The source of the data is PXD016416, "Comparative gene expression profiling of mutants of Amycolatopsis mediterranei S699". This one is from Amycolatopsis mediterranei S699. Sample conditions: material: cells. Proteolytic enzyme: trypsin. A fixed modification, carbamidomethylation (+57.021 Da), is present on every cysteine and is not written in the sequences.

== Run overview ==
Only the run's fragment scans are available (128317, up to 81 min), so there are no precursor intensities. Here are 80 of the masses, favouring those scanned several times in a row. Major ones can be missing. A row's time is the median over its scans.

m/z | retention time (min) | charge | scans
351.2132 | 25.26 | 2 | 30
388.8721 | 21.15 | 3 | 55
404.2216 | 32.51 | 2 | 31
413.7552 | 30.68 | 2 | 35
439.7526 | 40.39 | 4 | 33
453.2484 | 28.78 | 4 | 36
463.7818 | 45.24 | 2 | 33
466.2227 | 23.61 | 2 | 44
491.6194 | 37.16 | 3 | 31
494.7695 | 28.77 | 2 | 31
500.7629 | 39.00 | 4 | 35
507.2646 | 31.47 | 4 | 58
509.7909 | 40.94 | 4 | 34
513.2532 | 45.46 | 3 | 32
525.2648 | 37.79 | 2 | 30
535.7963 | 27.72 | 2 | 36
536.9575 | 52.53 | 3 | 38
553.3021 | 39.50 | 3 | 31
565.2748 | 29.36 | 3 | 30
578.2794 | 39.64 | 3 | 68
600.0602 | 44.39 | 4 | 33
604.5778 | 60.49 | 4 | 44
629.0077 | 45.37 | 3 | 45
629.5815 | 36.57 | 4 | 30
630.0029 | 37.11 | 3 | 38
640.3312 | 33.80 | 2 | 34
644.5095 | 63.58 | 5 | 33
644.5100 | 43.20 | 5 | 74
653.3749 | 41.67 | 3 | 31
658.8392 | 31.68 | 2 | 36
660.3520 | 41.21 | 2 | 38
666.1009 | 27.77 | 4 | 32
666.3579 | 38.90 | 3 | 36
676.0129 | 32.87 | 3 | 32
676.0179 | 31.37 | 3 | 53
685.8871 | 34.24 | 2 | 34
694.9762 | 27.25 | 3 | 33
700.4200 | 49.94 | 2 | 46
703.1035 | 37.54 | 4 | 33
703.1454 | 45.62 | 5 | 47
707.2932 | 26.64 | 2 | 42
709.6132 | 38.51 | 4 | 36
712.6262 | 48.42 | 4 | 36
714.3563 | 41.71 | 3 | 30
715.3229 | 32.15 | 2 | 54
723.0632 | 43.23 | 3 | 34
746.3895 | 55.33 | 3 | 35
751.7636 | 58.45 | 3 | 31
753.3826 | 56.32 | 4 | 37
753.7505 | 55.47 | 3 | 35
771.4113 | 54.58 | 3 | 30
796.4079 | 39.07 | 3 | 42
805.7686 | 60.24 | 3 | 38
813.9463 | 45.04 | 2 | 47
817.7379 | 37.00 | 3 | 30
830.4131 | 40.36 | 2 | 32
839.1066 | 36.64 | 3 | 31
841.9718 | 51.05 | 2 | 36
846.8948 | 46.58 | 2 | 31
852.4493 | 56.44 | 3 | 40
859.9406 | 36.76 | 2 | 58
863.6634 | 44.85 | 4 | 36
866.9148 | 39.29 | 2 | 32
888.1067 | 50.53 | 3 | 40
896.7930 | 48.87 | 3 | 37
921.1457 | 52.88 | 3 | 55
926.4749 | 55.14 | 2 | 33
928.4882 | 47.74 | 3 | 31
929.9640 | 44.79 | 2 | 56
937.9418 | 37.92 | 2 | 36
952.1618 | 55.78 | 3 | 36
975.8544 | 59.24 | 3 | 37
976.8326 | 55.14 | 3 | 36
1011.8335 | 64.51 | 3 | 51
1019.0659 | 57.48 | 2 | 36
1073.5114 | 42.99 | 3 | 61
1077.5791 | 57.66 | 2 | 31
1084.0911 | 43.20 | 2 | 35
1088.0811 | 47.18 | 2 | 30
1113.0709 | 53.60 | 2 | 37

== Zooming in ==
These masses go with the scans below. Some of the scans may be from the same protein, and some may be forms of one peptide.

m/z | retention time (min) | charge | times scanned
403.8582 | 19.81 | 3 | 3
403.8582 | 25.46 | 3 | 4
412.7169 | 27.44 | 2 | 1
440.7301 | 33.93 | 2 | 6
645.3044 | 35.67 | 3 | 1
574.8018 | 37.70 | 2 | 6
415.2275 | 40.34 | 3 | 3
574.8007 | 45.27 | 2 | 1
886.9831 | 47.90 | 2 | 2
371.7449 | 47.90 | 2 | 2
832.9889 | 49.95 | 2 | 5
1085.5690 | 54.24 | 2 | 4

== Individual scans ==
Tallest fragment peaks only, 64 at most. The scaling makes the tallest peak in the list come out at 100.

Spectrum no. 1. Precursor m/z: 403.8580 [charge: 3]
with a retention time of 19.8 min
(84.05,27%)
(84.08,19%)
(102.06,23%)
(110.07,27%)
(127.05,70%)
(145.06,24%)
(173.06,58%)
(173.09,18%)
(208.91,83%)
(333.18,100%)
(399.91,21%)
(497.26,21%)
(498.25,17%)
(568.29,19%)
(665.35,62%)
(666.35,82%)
Top hit: GDEAATPANHAR (probable)
Peak annotations:
(84.05,27%) [immonium E-H2O]
(84.08,19%) [?]
(102.06,23%) [immonium E]
(110.07,27%) [immonium H]
(127.05,70%) [?]
(145.06,24%) [a2]
(173.06,58%) [b2]
(173.09,18%) [int AT]
(208.91,83%) [?]
(333.18,100%) [y6++]
(399.91,21%) [?]
(497.26,21%) [y4]
(498.25,17%) [?]
(568.29,19%) [y5]
(665.35,62%) [y6]
(666.35,82%) [?]

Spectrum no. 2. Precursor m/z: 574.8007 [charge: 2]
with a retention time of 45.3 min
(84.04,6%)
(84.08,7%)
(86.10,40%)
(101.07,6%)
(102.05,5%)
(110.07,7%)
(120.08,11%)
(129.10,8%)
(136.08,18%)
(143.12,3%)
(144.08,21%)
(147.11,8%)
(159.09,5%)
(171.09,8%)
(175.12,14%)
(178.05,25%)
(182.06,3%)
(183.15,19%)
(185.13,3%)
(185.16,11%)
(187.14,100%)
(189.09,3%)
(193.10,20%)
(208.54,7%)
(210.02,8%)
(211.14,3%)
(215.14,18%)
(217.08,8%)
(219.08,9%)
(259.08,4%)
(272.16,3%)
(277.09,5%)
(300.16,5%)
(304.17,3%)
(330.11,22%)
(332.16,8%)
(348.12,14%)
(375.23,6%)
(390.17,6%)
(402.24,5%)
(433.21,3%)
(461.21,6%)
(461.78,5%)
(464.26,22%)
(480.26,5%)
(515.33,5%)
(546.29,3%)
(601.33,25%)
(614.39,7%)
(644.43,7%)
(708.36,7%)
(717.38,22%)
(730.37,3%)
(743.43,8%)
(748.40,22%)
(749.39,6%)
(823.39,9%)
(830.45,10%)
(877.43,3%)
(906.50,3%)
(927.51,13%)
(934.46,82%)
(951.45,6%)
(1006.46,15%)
Top hit: TIGEFPETVR (confident)
Peak annotations:
(84.04,6%) [immonium E-H2O]
(84.08,7%) [?]
(86.10,40%) [immonium L/I]
(101.07,6%) [?]
(102.05,5%) [immonium E]
(110.07,7%) [?]
(120.08,11%) [immonium F]
(129.10,8%) [?]
(136.08,18%) [?]
(143.12,3%) [?]
(144.08,21%) [?]
(147.11,8%) [?]
(159.09,5%) [?]
(171.09,8%) [?]
(175.12,14%) [y1]
(178.05,25%) [?]
(182.06,3%) [?]
(183.15,19%) [?]
(185.13,3%) [?]
(185.16,11%) [?]
(187.14,100%) [a2]
(189.09,3%) [?]
(193.10,20%) [?]
(208.54,7%) [?]
(210.02,8%) [?]
(211.14,3%) [?]
(215.14,18%) [b2]
(217.08,8%) [?]
(219.08,9%) [?]
(259.08,4%) [?]
(272.16,3%) [b3]
(277.09,5%) [?]
(300.16,5%) [int IGE]
(304.17,3%) [?]
(330.11,22%) [?]
(332.16,8%) [?]
(348.12,14%) [?]
(375.23,6%) [y3]
(390.17,6%) [?]
(402.24,5%) [?]
(433.21,3%) [?]
(461.21,6%) [?]
(461.78,5%) [?]
(464.26,22%) [?]
(480.26,5%) [?]
(515.33,5%) [?]
(546.29,3%) [?]
(601.33,25%) [y5]
(614.39,7%) [?]
(644.43,7%) [?]
(708.36,7%) [?]
(717.38,22%) [?]
(730.37,3%) [?]
(743.43,8%) [?]
(748.40,22%) [y6]
(749.39,6%) [?]
(823.39,9%) [?]
(830.45,10%) [?]
(877.43,3%) [?]
(906.50,3%) [?]
(927.51,13%) [?]
(934.46,82%) [y8]
(951.45,6%) [?]
(1006.46,15%) [?]

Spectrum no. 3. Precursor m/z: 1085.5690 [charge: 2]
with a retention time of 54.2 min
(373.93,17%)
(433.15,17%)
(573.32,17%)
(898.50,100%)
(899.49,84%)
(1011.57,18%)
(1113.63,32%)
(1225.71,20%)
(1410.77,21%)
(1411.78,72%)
Top hit: STEDVDLGQLTLPVEGDLIR (probable)
Peak annotations:
(373.93,17%) [?]
(433.15,17%) [b4]
(573.32,17%) [y5]
(898.50,100%) [y8]
(899.49,84%) [?]
(1011.57,18%) [y9]
(1113.63,32%) [?]
(1225.71,20%) [y11]
(1410.77,21%) [y13]
(1411.78,72%) [?]

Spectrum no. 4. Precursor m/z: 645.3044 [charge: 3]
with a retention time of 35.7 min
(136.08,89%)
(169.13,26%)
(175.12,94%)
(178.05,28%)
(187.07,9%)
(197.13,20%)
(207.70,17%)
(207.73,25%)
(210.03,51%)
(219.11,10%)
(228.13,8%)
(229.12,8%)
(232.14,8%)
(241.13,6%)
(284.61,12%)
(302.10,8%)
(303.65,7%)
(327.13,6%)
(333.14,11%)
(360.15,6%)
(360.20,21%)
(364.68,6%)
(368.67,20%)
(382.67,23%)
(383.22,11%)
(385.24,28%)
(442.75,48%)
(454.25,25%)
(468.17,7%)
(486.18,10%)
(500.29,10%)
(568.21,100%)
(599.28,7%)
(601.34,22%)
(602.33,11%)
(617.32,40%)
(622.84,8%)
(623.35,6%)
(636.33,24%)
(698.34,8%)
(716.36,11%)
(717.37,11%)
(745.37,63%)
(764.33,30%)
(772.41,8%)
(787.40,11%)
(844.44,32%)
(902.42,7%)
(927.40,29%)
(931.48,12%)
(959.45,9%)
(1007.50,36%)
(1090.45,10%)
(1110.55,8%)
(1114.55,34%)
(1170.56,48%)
Top hit: HSNDNPVYYVQYAHAR (confident)
Peak annotations:
(136.08,89%) [immonium Y]
(169.13,26%) [int PV-CO]
(175.12,94%) [y1]
(178.05,28%) [?]
(187.07,9%) [?]
(197.13,20%) [int PV]
(207.70,17%) [?]
(207.73,25%) [?]
(210.03,51%) [?]
(219.11,10%) [y4-NH3++]
(228.13,8%) [int VQ]
(229.12,8%) [?]
(232.14,8%) [?]
(241.13,6%) [?]
(284.61,12%) [b5++]
(302.10,8%) [?]
(303.65,7%) [?]
(327.13,6%) [int DNP]
(333.14,11%) [b6++]
(360.15,6%) [?]
(360.20,21%) [?]
(364.68,6%) [y6-NH3++]
(368.67,20%) [?]
(382.67,23%) [b7++]
(383.22,11%) [y3]
(385.24,28%) [?]
(442.75,48%) [?]
(454.25,25%) [y4]
(468.17,7%) [?]
(486.18,10%) [?]
(500.29,10%) [?]
(568.21,100%) [b5]
(599.28,7%) [?]
(601.34,22%) [?]
(602.33,11%) [?]
(617.32,40%) [y5]
(622.84,8%) [?]
(623.35,6%) [?]
(636.33,24%) [?]
(698.34,8%) [?]
(716.36,11%) [?]
(717.37,11%) [?]
(745.37,63%) [y6]
(764.33,30%) [b7]
(772.41,8%) [?]
(787.40,11%) [?]
(844.44,32%) [y7]
(902.42,7%) [?]
(927.40,29%) [b8]
(931.48,12%) [?]
(959.45,9%) [?]
(1007.50,36%) [y8]
(1090.45,10%) [b9]
(1110.55,8%) [?]
(1114.55,34%) [?]
(1170.56,48%) [y9]

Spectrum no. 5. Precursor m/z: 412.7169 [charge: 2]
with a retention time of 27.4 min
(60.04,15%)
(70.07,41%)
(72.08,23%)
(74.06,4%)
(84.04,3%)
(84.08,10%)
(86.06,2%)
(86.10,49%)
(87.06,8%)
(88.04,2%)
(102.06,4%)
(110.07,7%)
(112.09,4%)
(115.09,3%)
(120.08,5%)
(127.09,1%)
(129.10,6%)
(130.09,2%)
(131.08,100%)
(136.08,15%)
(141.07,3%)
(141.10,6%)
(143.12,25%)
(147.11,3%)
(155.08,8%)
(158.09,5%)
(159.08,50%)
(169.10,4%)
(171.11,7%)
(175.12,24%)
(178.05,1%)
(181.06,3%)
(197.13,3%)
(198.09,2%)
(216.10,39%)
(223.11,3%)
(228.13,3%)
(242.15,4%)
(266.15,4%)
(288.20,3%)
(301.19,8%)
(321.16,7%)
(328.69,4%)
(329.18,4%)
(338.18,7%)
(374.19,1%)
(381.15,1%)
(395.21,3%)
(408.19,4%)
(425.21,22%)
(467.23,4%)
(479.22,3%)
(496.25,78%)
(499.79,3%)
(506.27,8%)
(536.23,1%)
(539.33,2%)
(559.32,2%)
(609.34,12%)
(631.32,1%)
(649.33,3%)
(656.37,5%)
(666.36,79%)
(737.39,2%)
Top hit: SAGLASYR (confident)
Peak annotations:
(60.04,15%) [a1]
(70.07,41%) [?]
(72.08,23%) [?]
(74.06,4%) [?]
(84.04,3%) [?]
(84.08,10%) [?]
(86.06,2%) [?]
(86.10,49%) [immonium L/I]
(87.06,8%) [?]
(88.04,2%) [?]
(102.06,4%) [?]
(110.07,7%) [?]
(112.09,4%) [immonium R-NH3]
(115.09,3%) [?]
(120.08,5%) [?]
(127.09,1%) [?]
(129.10,6%) [?]
(130.09,2%) [?]
(131.08,100%) [a2]
(136.08,15%) [immonium Y]
(141.07,3%) [b2-H2O]
(141.10,6%) [?]
(143.12,25%) [int GL-CO]
(147.11,3%) [?]
(155.08,8%) [?]
(158.09,5%) [y1-NH3]
(159.08,50%) [b2]
(169.10,4%) [?]
(171.11,7%) [int GL]
(175.12,24%) [y1]
(178.05,1%) [?]
(181.06,3%) [?]
(197.13,3%) [?]
(198.09,2%) [b3-H2O]
(216.10,39%) [b3]
(223.11,3%) [?]
(228.13,3%) [?]
(242.15,4%) [int AGL]
(266.15,4%) [?]
(288.20,3%) [?]
(301.19,8%) [a4]
(321.16,7%) [y2-NH3]
(328.69,4%) [?]
(329.18,4%) [b4]
(338.18,7%) [y2]
(374.19,1%) [?]
(381.15,1%) [?]
(395.21,3%) [?]
(408.19,4%) [y3-NH3]
(425.21,22%) [y3]
(467.23,4%) [?]
(479.22,3%) [y4-NH3]
(496.25,78%) [y4]
(499.79,3%) [?]
(506.27,8%) [?]
(536.23,1%) [?]
(539.33,2%) [?]
(559.32,2%) [?]
(609.34,12%) [y5]
(631.32,1%) [?]
(649.33,3%) [y6-NH3]
(656.37,5%) [?]
(666.36,79%) [y6]
(737.39,2%) [y7]

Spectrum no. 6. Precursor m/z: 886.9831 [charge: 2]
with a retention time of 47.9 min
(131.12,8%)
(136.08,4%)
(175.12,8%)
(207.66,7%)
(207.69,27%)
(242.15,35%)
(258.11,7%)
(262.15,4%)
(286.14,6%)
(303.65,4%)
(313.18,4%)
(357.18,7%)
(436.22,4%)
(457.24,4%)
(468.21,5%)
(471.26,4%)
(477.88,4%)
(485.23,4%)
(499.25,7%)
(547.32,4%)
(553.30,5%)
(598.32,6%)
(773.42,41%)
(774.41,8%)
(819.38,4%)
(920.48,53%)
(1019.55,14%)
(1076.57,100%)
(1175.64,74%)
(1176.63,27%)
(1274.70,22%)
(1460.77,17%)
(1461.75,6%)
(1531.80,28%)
Top hit: LQAGEVVGVFPEATISR (confident)
Peak annotations:
(131.12,8%) [?]
(136.08,4%) [?]
(175.12,8%) [y1]
(207.66,7%) [?]
(207.69,27%) [?]
(242.15,35%) [b2]
(258.11,7%) [int AGE]
(262.15,4%) [y2]
(286.14,6%) [int GEV]
(303.65,4%) [?]
(313.18,4%) [b3]
(357.18,7%) [int AGEV]
(436.22,4%) [?]
(457.24,4%) [?]
(468.21,5%) [?]
(471.26,4%) [a5]
(477.88,4%) [?]
(485.23,4%) [?]
(499.25,7%) [b5]
(547.32,4%) [y5]
(553.30,5%) [?]
(598.32,6%) [b6]
(773.42,41%) [y7]
(774.41,8%) [?]
(819.38,4%) [?]
(920.48,53%) [y8]
(1019.55,14%) [y9]
(1076.57,100%) [y10]
(1175.64,74%) [y11]
(1176.63,27%) [?]
(1274.70,22%) [y12]
(1460.77,17%) [y14]
(1461.75,6%) [?]
(1531.80,28%) [y15]

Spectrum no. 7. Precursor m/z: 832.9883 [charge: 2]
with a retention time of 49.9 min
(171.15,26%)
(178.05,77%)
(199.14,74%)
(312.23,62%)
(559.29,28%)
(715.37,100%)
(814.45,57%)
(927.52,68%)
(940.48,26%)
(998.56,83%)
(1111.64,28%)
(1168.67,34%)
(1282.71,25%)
Top hit: VVLANGLALVGVSAPER (confident)
Peak annotations:
(171.15,26%) [a2]
(178.05,77%) [?]
(199.14,74%) [b2]
(312.23,62%) [b3]
(559.29,28%) [y5]
(715.37,100%) [y7]
(814.45,57%) [y8]
(927.52,68%) [y9]
(940.48,26%) [?]
(998.56,83%) [y10]
(1111.64,28%) [y11]
(1168.67,34%) [y12]
(1282.71,25%) [y13]

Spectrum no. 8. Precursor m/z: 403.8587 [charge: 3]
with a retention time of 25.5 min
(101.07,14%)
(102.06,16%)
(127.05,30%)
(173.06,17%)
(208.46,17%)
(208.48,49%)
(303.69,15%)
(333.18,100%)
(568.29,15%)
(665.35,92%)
Same precursor as scan 1, but 6 min later. The peaks in common include scan 1's b2, y5, y6 and y6++.
Top hit: GDEAATPANHAR (probable)
Peak annotations:
(101.07,14%) [?]
(102.06,16%) [immonium E]
(127.05,30%) [?]
(173.06,17%) [b2]
(208.46,17%) [?]
(208.48,49%) [?]
(303.69,15%) [?]
(333.18,100%) [y6++]
(568.29,15%) [y5]
(665.35,92%) [y6]

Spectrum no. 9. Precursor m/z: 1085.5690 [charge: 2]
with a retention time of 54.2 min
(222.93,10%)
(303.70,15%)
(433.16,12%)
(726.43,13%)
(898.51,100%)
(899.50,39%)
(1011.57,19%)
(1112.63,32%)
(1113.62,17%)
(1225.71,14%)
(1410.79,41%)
Same precursor as scan 3 and at about the same time. Recurring here: scan 3's b4, y8, y9, y11 and y13.
Top hit: STEDVDLGQLTLPVEGDLIR (probable)
Peak annotations:
(222.93,10%) [?]
(303.70,15%) [?]
(433.16,12%) [b4]
(726.43,13%) [?]
(898.51,100%) [y8]
(899.50,39%) [?]
(1011.57,19%) [y9]
(1112.63,32%) [y10]
(1113.62,17%) [?]
(1225.71,14%) [y11]
(1410.79,41%) [y13]

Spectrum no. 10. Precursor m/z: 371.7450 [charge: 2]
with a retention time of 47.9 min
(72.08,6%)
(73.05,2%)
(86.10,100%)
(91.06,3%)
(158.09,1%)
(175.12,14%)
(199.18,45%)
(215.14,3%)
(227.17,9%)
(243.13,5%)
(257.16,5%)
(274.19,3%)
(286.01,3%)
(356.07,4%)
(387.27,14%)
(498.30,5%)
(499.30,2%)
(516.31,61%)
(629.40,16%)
Top hit: none found

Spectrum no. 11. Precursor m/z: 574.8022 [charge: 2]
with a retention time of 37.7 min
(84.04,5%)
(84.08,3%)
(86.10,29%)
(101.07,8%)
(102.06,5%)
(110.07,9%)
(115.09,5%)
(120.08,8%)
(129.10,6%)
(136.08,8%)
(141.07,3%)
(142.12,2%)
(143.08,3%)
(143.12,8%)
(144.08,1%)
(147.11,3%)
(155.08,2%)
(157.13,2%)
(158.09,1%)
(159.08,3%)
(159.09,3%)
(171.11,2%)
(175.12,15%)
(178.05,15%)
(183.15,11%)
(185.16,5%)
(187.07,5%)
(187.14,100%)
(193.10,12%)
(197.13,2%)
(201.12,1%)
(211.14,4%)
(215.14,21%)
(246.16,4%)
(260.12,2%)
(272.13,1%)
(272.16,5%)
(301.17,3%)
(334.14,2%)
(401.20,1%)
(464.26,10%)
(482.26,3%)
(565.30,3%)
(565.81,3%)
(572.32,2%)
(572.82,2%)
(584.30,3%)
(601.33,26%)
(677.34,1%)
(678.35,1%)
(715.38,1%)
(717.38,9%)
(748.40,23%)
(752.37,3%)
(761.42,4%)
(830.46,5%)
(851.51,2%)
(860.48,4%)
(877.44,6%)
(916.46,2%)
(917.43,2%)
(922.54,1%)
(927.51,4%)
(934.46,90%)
Same precursor as scan 2, but 8 min earlier. The peaks in common include that scan's b2, b3, y1, y5, y6 and y8.
Top hit: TIGEFPETVR (confident)
Peak annotations:
(84.04,5%) [immonium E-H2O]
(84.08,3%) [?]
(86.10,29%) [immonium L/I]
(101.07,8%) [?]
(102.06,5%) [immonium E]
(110.07,9%) [?]
(115.09,5%) [?]
(120.08,8%) [immonium F]
(129.10,6%) [?]
(136.08,8%) [?]
(141.07,3%) [?]
(142.12,2%) [?]
(143.08,3%) [?]
(143.12,8%) [int IG-CO]
(144.08,1%) [?]
(147.11,3%) [?]
(155.08,2%) [?]
(157.13,2%) [?]
(158.09,1%) [y1-NH3]
(159.08,3%) [int GE-CO]
(159.09,3%) [?]
(171.11,2%) [int IG]
(175.12,15%) [y1]
(178.05,15%) [?]
(183.15,11%) [?]
(185.16,5%) [?]
(187.07,5%) [int GE]
(187.14,100%) [a2]
(193.10,12%) [?]
(197.13,2%) [b2-H2O]
(201.12,1%) [int TV]
(211.14,4%) [?]
(215.14,21%) [b2]
(246.16,4%) [?]
(260.12,2%) [?]
(272.13,1%) [?]
(272.16,5%) [b3]
(301.17,3%) [y5++]
(334.14,2%) [int GEF]
(401.20,1%) [b4]
(464.26,10%) [?]
(482.26,3%) [?]
(565.30,3%) [?]
(565.81,3%) [?]
(572.32,2%) [?]
(572.82,2%) [?]
(584.30,3%) [y5-NH3]
(601.33,26%) [y5]
(677.34,1%) [?]
(678.35,1%) [?]
(715.38,1%) [?]
(717.38,9%) [?]
(748.40,23%) [y6]
(752.37,3%) [?]
(761.42,4%) [?]
(830.46,5%) [?]
(851.51,2%) [?]
(860.48,4%) [?]
(877.44,6%) [y7]
(916.46,2%) [y8-H2O]
(917.43,2%) [y8-NH3]
(922.54,1%) [?]
(927.51,4%) [?]
(934.46,90%) [y8]

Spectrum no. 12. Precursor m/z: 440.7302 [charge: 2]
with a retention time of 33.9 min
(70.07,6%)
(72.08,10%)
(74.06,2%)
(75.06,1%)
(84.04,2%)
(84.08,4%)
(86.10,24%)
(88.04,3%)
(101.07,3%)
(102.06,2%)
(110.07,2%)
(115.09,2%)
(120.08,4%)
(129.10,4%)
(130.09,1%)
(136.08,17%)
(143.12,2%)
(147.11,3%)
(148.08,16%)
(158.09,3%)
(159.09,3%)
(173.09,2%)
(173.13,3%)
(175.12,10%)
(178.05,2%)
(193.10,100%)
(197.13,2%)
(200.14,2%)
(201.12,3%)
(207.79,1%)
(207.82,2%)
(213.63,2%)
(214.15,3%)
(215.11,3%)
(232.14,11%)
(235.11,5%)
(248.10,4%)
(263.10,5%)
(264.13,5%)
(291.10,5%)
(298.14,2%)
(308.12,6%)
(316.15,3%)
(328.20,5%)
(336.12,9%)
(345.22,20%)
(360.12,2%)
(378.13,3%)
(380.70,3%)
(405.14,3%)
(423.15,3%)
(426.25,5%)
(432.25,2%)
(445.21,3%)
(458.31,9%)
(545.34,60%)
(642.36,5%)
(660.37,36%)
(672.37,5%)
Top hit: unidentified

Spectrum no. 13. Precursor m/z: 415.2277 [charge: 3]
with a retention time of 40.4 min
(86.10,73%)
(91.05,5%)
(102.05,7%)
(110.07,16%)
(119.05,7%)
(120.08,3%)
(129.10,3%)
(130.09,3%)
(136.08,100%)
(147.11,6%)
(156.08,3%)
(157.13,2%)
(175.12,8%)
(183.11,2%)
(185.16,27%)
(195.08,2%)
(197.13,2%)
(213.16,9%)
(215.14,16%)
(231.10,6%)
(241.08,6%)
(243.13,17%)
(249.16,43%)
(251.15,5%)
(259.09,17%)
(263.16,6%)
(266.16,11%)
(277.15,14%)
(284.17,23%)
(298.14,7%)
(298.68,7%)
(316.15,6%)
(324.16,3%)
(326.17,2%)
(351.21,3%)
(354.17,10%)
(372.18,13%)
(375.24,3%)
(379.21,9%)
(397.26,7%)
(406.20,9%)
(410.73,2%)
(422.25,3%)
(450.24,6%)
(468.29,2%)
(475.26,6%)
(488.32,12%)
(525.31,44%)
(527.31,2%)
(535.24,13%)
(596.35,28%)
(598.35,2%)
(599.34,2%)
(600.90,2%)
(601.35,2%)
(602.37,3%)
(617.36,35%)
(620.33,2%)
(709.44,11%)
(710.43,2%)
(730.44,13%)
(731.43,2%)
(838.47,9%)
Top hit: YLEELAGALHK (confident)
Peak annotations:
(86.10,73%) [immonium L/I]
(91.05,5%) [?]
(102.05,7%) [immonium E]
(110.07,16%) [immonium H]
(119.05,7%) [?]
(120.08,3%) [?]
(129.10,3%) [y1-H2O]
(130.09,3%) [y1-NH3]
(136.08,100%) [immonium Y]
(147.11,6%) [y1]
(156.08,3%) [?]
(157.13,2%) [?]
(175.12,8%) [?]
(183.11,2%) [?]
(185.16,27%) [?]
(195.08,2%) [?]
(197.13,2%) [?]
(213.16,9%) [?]
(215.14,16%) [int LE-CO]
(231.10,6%) [int EE-CO]
(241.08,6%) [int EE-H2O]
(243.13,17%) [int LE]
(249.16,43%) [a2]
(251.15,5%) [int LH]
(259.09,17%) [int EE]
(263.16,6%) [y5++]
(266.16,11%) [y2-H2O]
(277.15,14%) [b2]
(284.17,23%) [y2]
(298.14,7%) [?]
(298.68,7%) [y6++]
(316.15,6%) [?]
(324.16,3%) [?]
(326.17,2%) [?]
(351.21,3%) [?]
(354.17,10%) [int LEE-H2O]
(372.18,13%) [int LEE]
(375.24,3%) [?]
(379.21,9%) [int GALH]
(397.26,7%) [y3]
(406.20,9%) [b3]
(410.73,2%) [y8-H2O++]
(422.25,3%) [?]
(450.24,6%) [?]
(468.29,2%) [y4]
(475.26,6%) [y9-H2O++]
(488.32,12%) [?]
(525.31,44%) [y5]
(527.31,2%) [?]
(535.24,13%) [b4]
(596.35,28%) [y6]
(598.35,2%) [?]
(599.34,2%) [?]
(600.90,2%) [?]
(601.35,2%) [?]
(602.37,3%) [?]
(617.36,35%) [?]
(620.33,2%) [?]
(709.44,11%) [y7]
(710.43,2%) [?]
(730.44,13%) [?]
(731.43,2%) [?]
(838.47,9%) [y8]
Probably co-isolated: VLELSLR (2+), giving 175.12 y1, 213.16 b2, 375.24 y3, 488.32 y4, 617.36 y5, 730.44 y6

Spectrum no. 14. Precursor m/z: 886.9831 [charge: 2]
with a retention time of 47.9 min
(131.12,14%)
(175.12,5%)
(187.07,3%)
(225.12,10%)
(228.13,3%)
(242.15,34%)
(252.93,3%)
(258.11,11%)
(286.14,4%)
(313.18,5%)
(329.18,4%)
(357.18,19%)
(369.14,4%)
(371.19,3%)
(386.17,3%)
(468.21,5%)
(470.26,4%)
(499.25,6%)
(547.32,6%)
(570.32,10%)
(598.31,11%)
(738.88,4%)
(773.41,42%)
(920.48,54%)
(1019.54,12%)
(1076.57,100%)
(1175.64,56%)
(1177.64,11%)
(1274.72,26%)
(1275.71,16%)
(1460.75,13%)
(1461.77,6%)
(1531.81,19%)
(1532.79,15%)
The same precursor as scan 6 and at about the same time. Recurring here: scan 6's y7, y8, y9, y10, y11, y12, y14 and y15.
Top hit: LQAGEVVGVFPEATISR (confident)
Peak annotations:
(131.12,14%) [?]
(175.12,5%) [y1]
(187.07,3%) [int GE]
(225.12,10%) [b2-NH3]
(228.13,3%) [?]
(242.15,34%) [b2]
(252.93,3%) [?]
(258.11,11%) [int AGE]
(286.14,4%) [int GEV]
(313.18,5%) [b3]
(329.18,4%) [?]
(357.18,19%) [int AGEV]
(369.14,4%) [?]
(371.19,3%) [?]
(386.17,3%) [int QAGE]
(468.21,5%) [?]
(470.26,4%) [?]
(499.25,6%) [b5]
(547.32,6%) [y5]
(570.32,10%) [a6]
(598.31,11%) [b6]
(738.88,4%) [?]
(773.41,42%) [y7]
(920.48,54%) [y8]
(1019.54,12%) [y9]
(1076.57,100%) [y10]
(1175.64,56%) [y11]
(1177.64,11%) [?]
(1274.72,26%) [y12]
(1275.71,16%) [?]
(1460.75,13%) [y14]
(1461.77,6%) [?]
(1531.81,19%) [y15]
(1532.79,15%) [?]

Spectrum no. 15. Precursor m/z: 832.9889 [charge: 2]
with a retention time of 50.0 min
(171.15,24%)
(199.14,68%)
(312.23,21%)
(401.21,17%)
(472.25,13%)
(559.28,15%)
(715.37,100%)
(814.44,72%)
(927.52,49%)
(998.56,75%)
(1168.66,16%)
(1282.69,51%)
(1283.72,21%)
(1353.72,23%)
Same precursor as scan 7 and at about the same time. The peaks in common include scan 7's b3, y5, y7, y8, y9, y10, y12 and y13.
Top hit: VVLANGLALVGVSAPER (confident)
Peak annotations:
(171.15,24%) [a2]
(199.14,68%) [b2]
(312.23,21%) [b3]
(401.21,17%) [y3]
(472.25,13%) [y4]
(559.28,15%) [y5]
(715.37,100%) [y7]
(814.44,72%) [y8]
(927.52,49%) [y9]
(998.56,75%) [y10]
(1168.66,16%) [y12]
(1282.69,51%) [y13]
(1283.72,21%) [?]
(1353.72,23%) [y14]

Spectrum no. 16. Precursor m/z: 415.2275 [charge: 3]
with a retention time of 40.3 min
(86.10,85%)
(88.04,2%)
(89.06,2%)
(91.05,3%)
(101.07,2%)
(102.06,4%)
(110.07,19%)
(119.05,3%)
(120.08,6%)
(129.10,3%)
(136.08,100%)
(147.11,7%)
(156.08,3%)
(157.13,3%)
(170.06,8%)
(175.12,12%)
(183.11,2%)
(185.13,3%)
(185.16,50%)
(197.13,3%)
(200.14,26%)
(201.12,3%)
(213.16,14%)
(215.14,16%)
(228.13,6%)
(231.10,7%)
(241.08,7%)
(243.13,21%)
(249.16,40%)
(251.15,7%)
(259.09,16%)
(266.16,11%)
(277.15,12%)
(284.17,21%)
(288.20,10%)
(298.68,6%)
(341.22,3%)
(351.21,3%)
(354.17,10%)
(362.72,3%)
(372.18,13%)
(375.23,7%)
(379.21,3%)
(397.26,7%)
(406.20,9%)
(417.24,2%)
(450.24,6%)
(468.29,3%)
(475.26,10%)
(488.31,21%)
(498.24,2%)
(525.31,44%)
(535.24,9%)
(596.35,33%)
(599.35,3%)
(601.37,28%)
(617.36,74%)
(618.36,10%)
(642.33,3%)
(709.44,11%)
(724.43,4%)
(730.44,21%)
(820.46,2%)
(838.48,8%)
The same precursor as scan 13 and at about the same time. Recurring here: that scan's y2, y3, y4, y5, y6, y6++, y7 and y8.
Top hit: YLEELAGALHK (confident)
Peak annotations:
(86.10,85%) [immonium L/I]
(88.04,2%) [?]
(89.06,2%) [?]
(91.05,3%) [?]
(101.07,2%) [?]
(102.06,4%) [immonium E]
(110.07,19%) [immonium H]
(119.05,3%) [?]
(120.08,6%) [?]
(129.10,3%) [y1-H2O]
(136.08,100%) [immonium Y]
(147.11,7%) [y1]
(156.08,3%) [?]
(157.13,3%) [int LA-CO]
(170.06,8%) [?]
(175.12,12%) [?]
(183.11,2%) [?]
(185.13,3%) [int LA]
(185.16,50%) [?]
(197.13,3%) [?]
(200.14,26%) [?]
(201.12,3%) [?]
(213.16,14%) [?]
(215.14,16%) [int LE-CO]
(228.13,6%) [?]
(231.10,7%) [int EE-CO]
(241.08,7%) [int EE-H2O]
(243.13,21%) [int LE]
(249.16,40%) [a2]
(251.15,7%) [int LH]
(259.09,16%) [int EE]
(266.16,11%) [y2-H2O]
(277.15,12%) [b2]
(284.17,21%) [y2]
(288.20,10%) [?]
(298.68,6%) [y6++]
(341.22,3%) [?]
(351.21,3%) [?]
(354.17,10%) [int LEE-H2O]
(362.72,3%) [?]
(372.18,13%) [int LEE]
(375.23,7%) [?]
(379.21,3%) [int GALH]
(397.26,7%) [y3]
(406.20,9%) [b3]
(417.24,2%) [?]
(450.24,6%) [?]
(468.29,3%) [y4]
(475.26,10%) [y9-H2O++]
(488.31,21%) [?]
(498.24,2%) [?]
(525.31,44%) [y5]
(535.24,9%) [b4]
(596.35,33%) [y6]
(599.35,3%) [?]
(601.37,28%) [?]
(617.36,74%) [?]
(618.36,10%) [?]
(642.33,3%) [?]
(709.44,11%) [y7]
(724.43,4%) [?]
(730.44,21%) [?]
(820.46,2%) [y8-H2O]
(838.48,8%) [y8]

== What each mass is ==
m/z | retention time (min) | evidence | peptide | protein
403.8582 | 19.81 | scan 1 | GDEAATPANHAR | argS
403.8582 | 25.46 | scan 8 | GDEAATPANHAR | argS
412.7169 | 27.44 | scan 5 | SAGLASYR | Phospholipid/glycerol acyltransferase (A0A9R0NQE0)
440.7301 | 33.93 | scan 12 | unassigned | -
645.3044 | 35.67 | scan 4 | HSNDNPVYYVQYAHAR | argS
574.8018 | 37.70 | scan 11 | TIGEFPETVR | argS
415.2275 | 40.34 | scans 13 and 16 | YLEELAGALHK | argS
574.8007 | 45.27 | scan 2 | TIGEFPETVR | argS
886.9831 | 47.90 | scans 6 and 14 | LQAGEVVGVFPEATISR | Phospholipid/glycerol acyltransferase (A0A9R0NQE0)
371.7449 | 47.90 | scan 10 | unassigned | -
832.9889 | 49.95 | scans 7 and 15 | VVLANGLALVGVSAPER | argS
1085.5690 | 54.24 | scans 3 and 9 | STEDVDLGQLTLPVEGDLIR | argS

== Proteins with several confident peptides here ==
- Scans 1, 2, 3, 4, 7, 8, 9, 11, 13, 15 and 16: 6 peptides of Arginine--tRNA ligase (argS, A0A9R0P5A8). These scans cover residues 420-435, 450-479, 493-503, 516-527 and 536-552 of its 553 residues.
- Scans 5, 6 and 14: 2 peptides of Phospholipid/glycerol acyltransferase (RAM_01115, A0A9R0NQE0). These scans cover residues 93-100 and 106-122 of its 242 residues.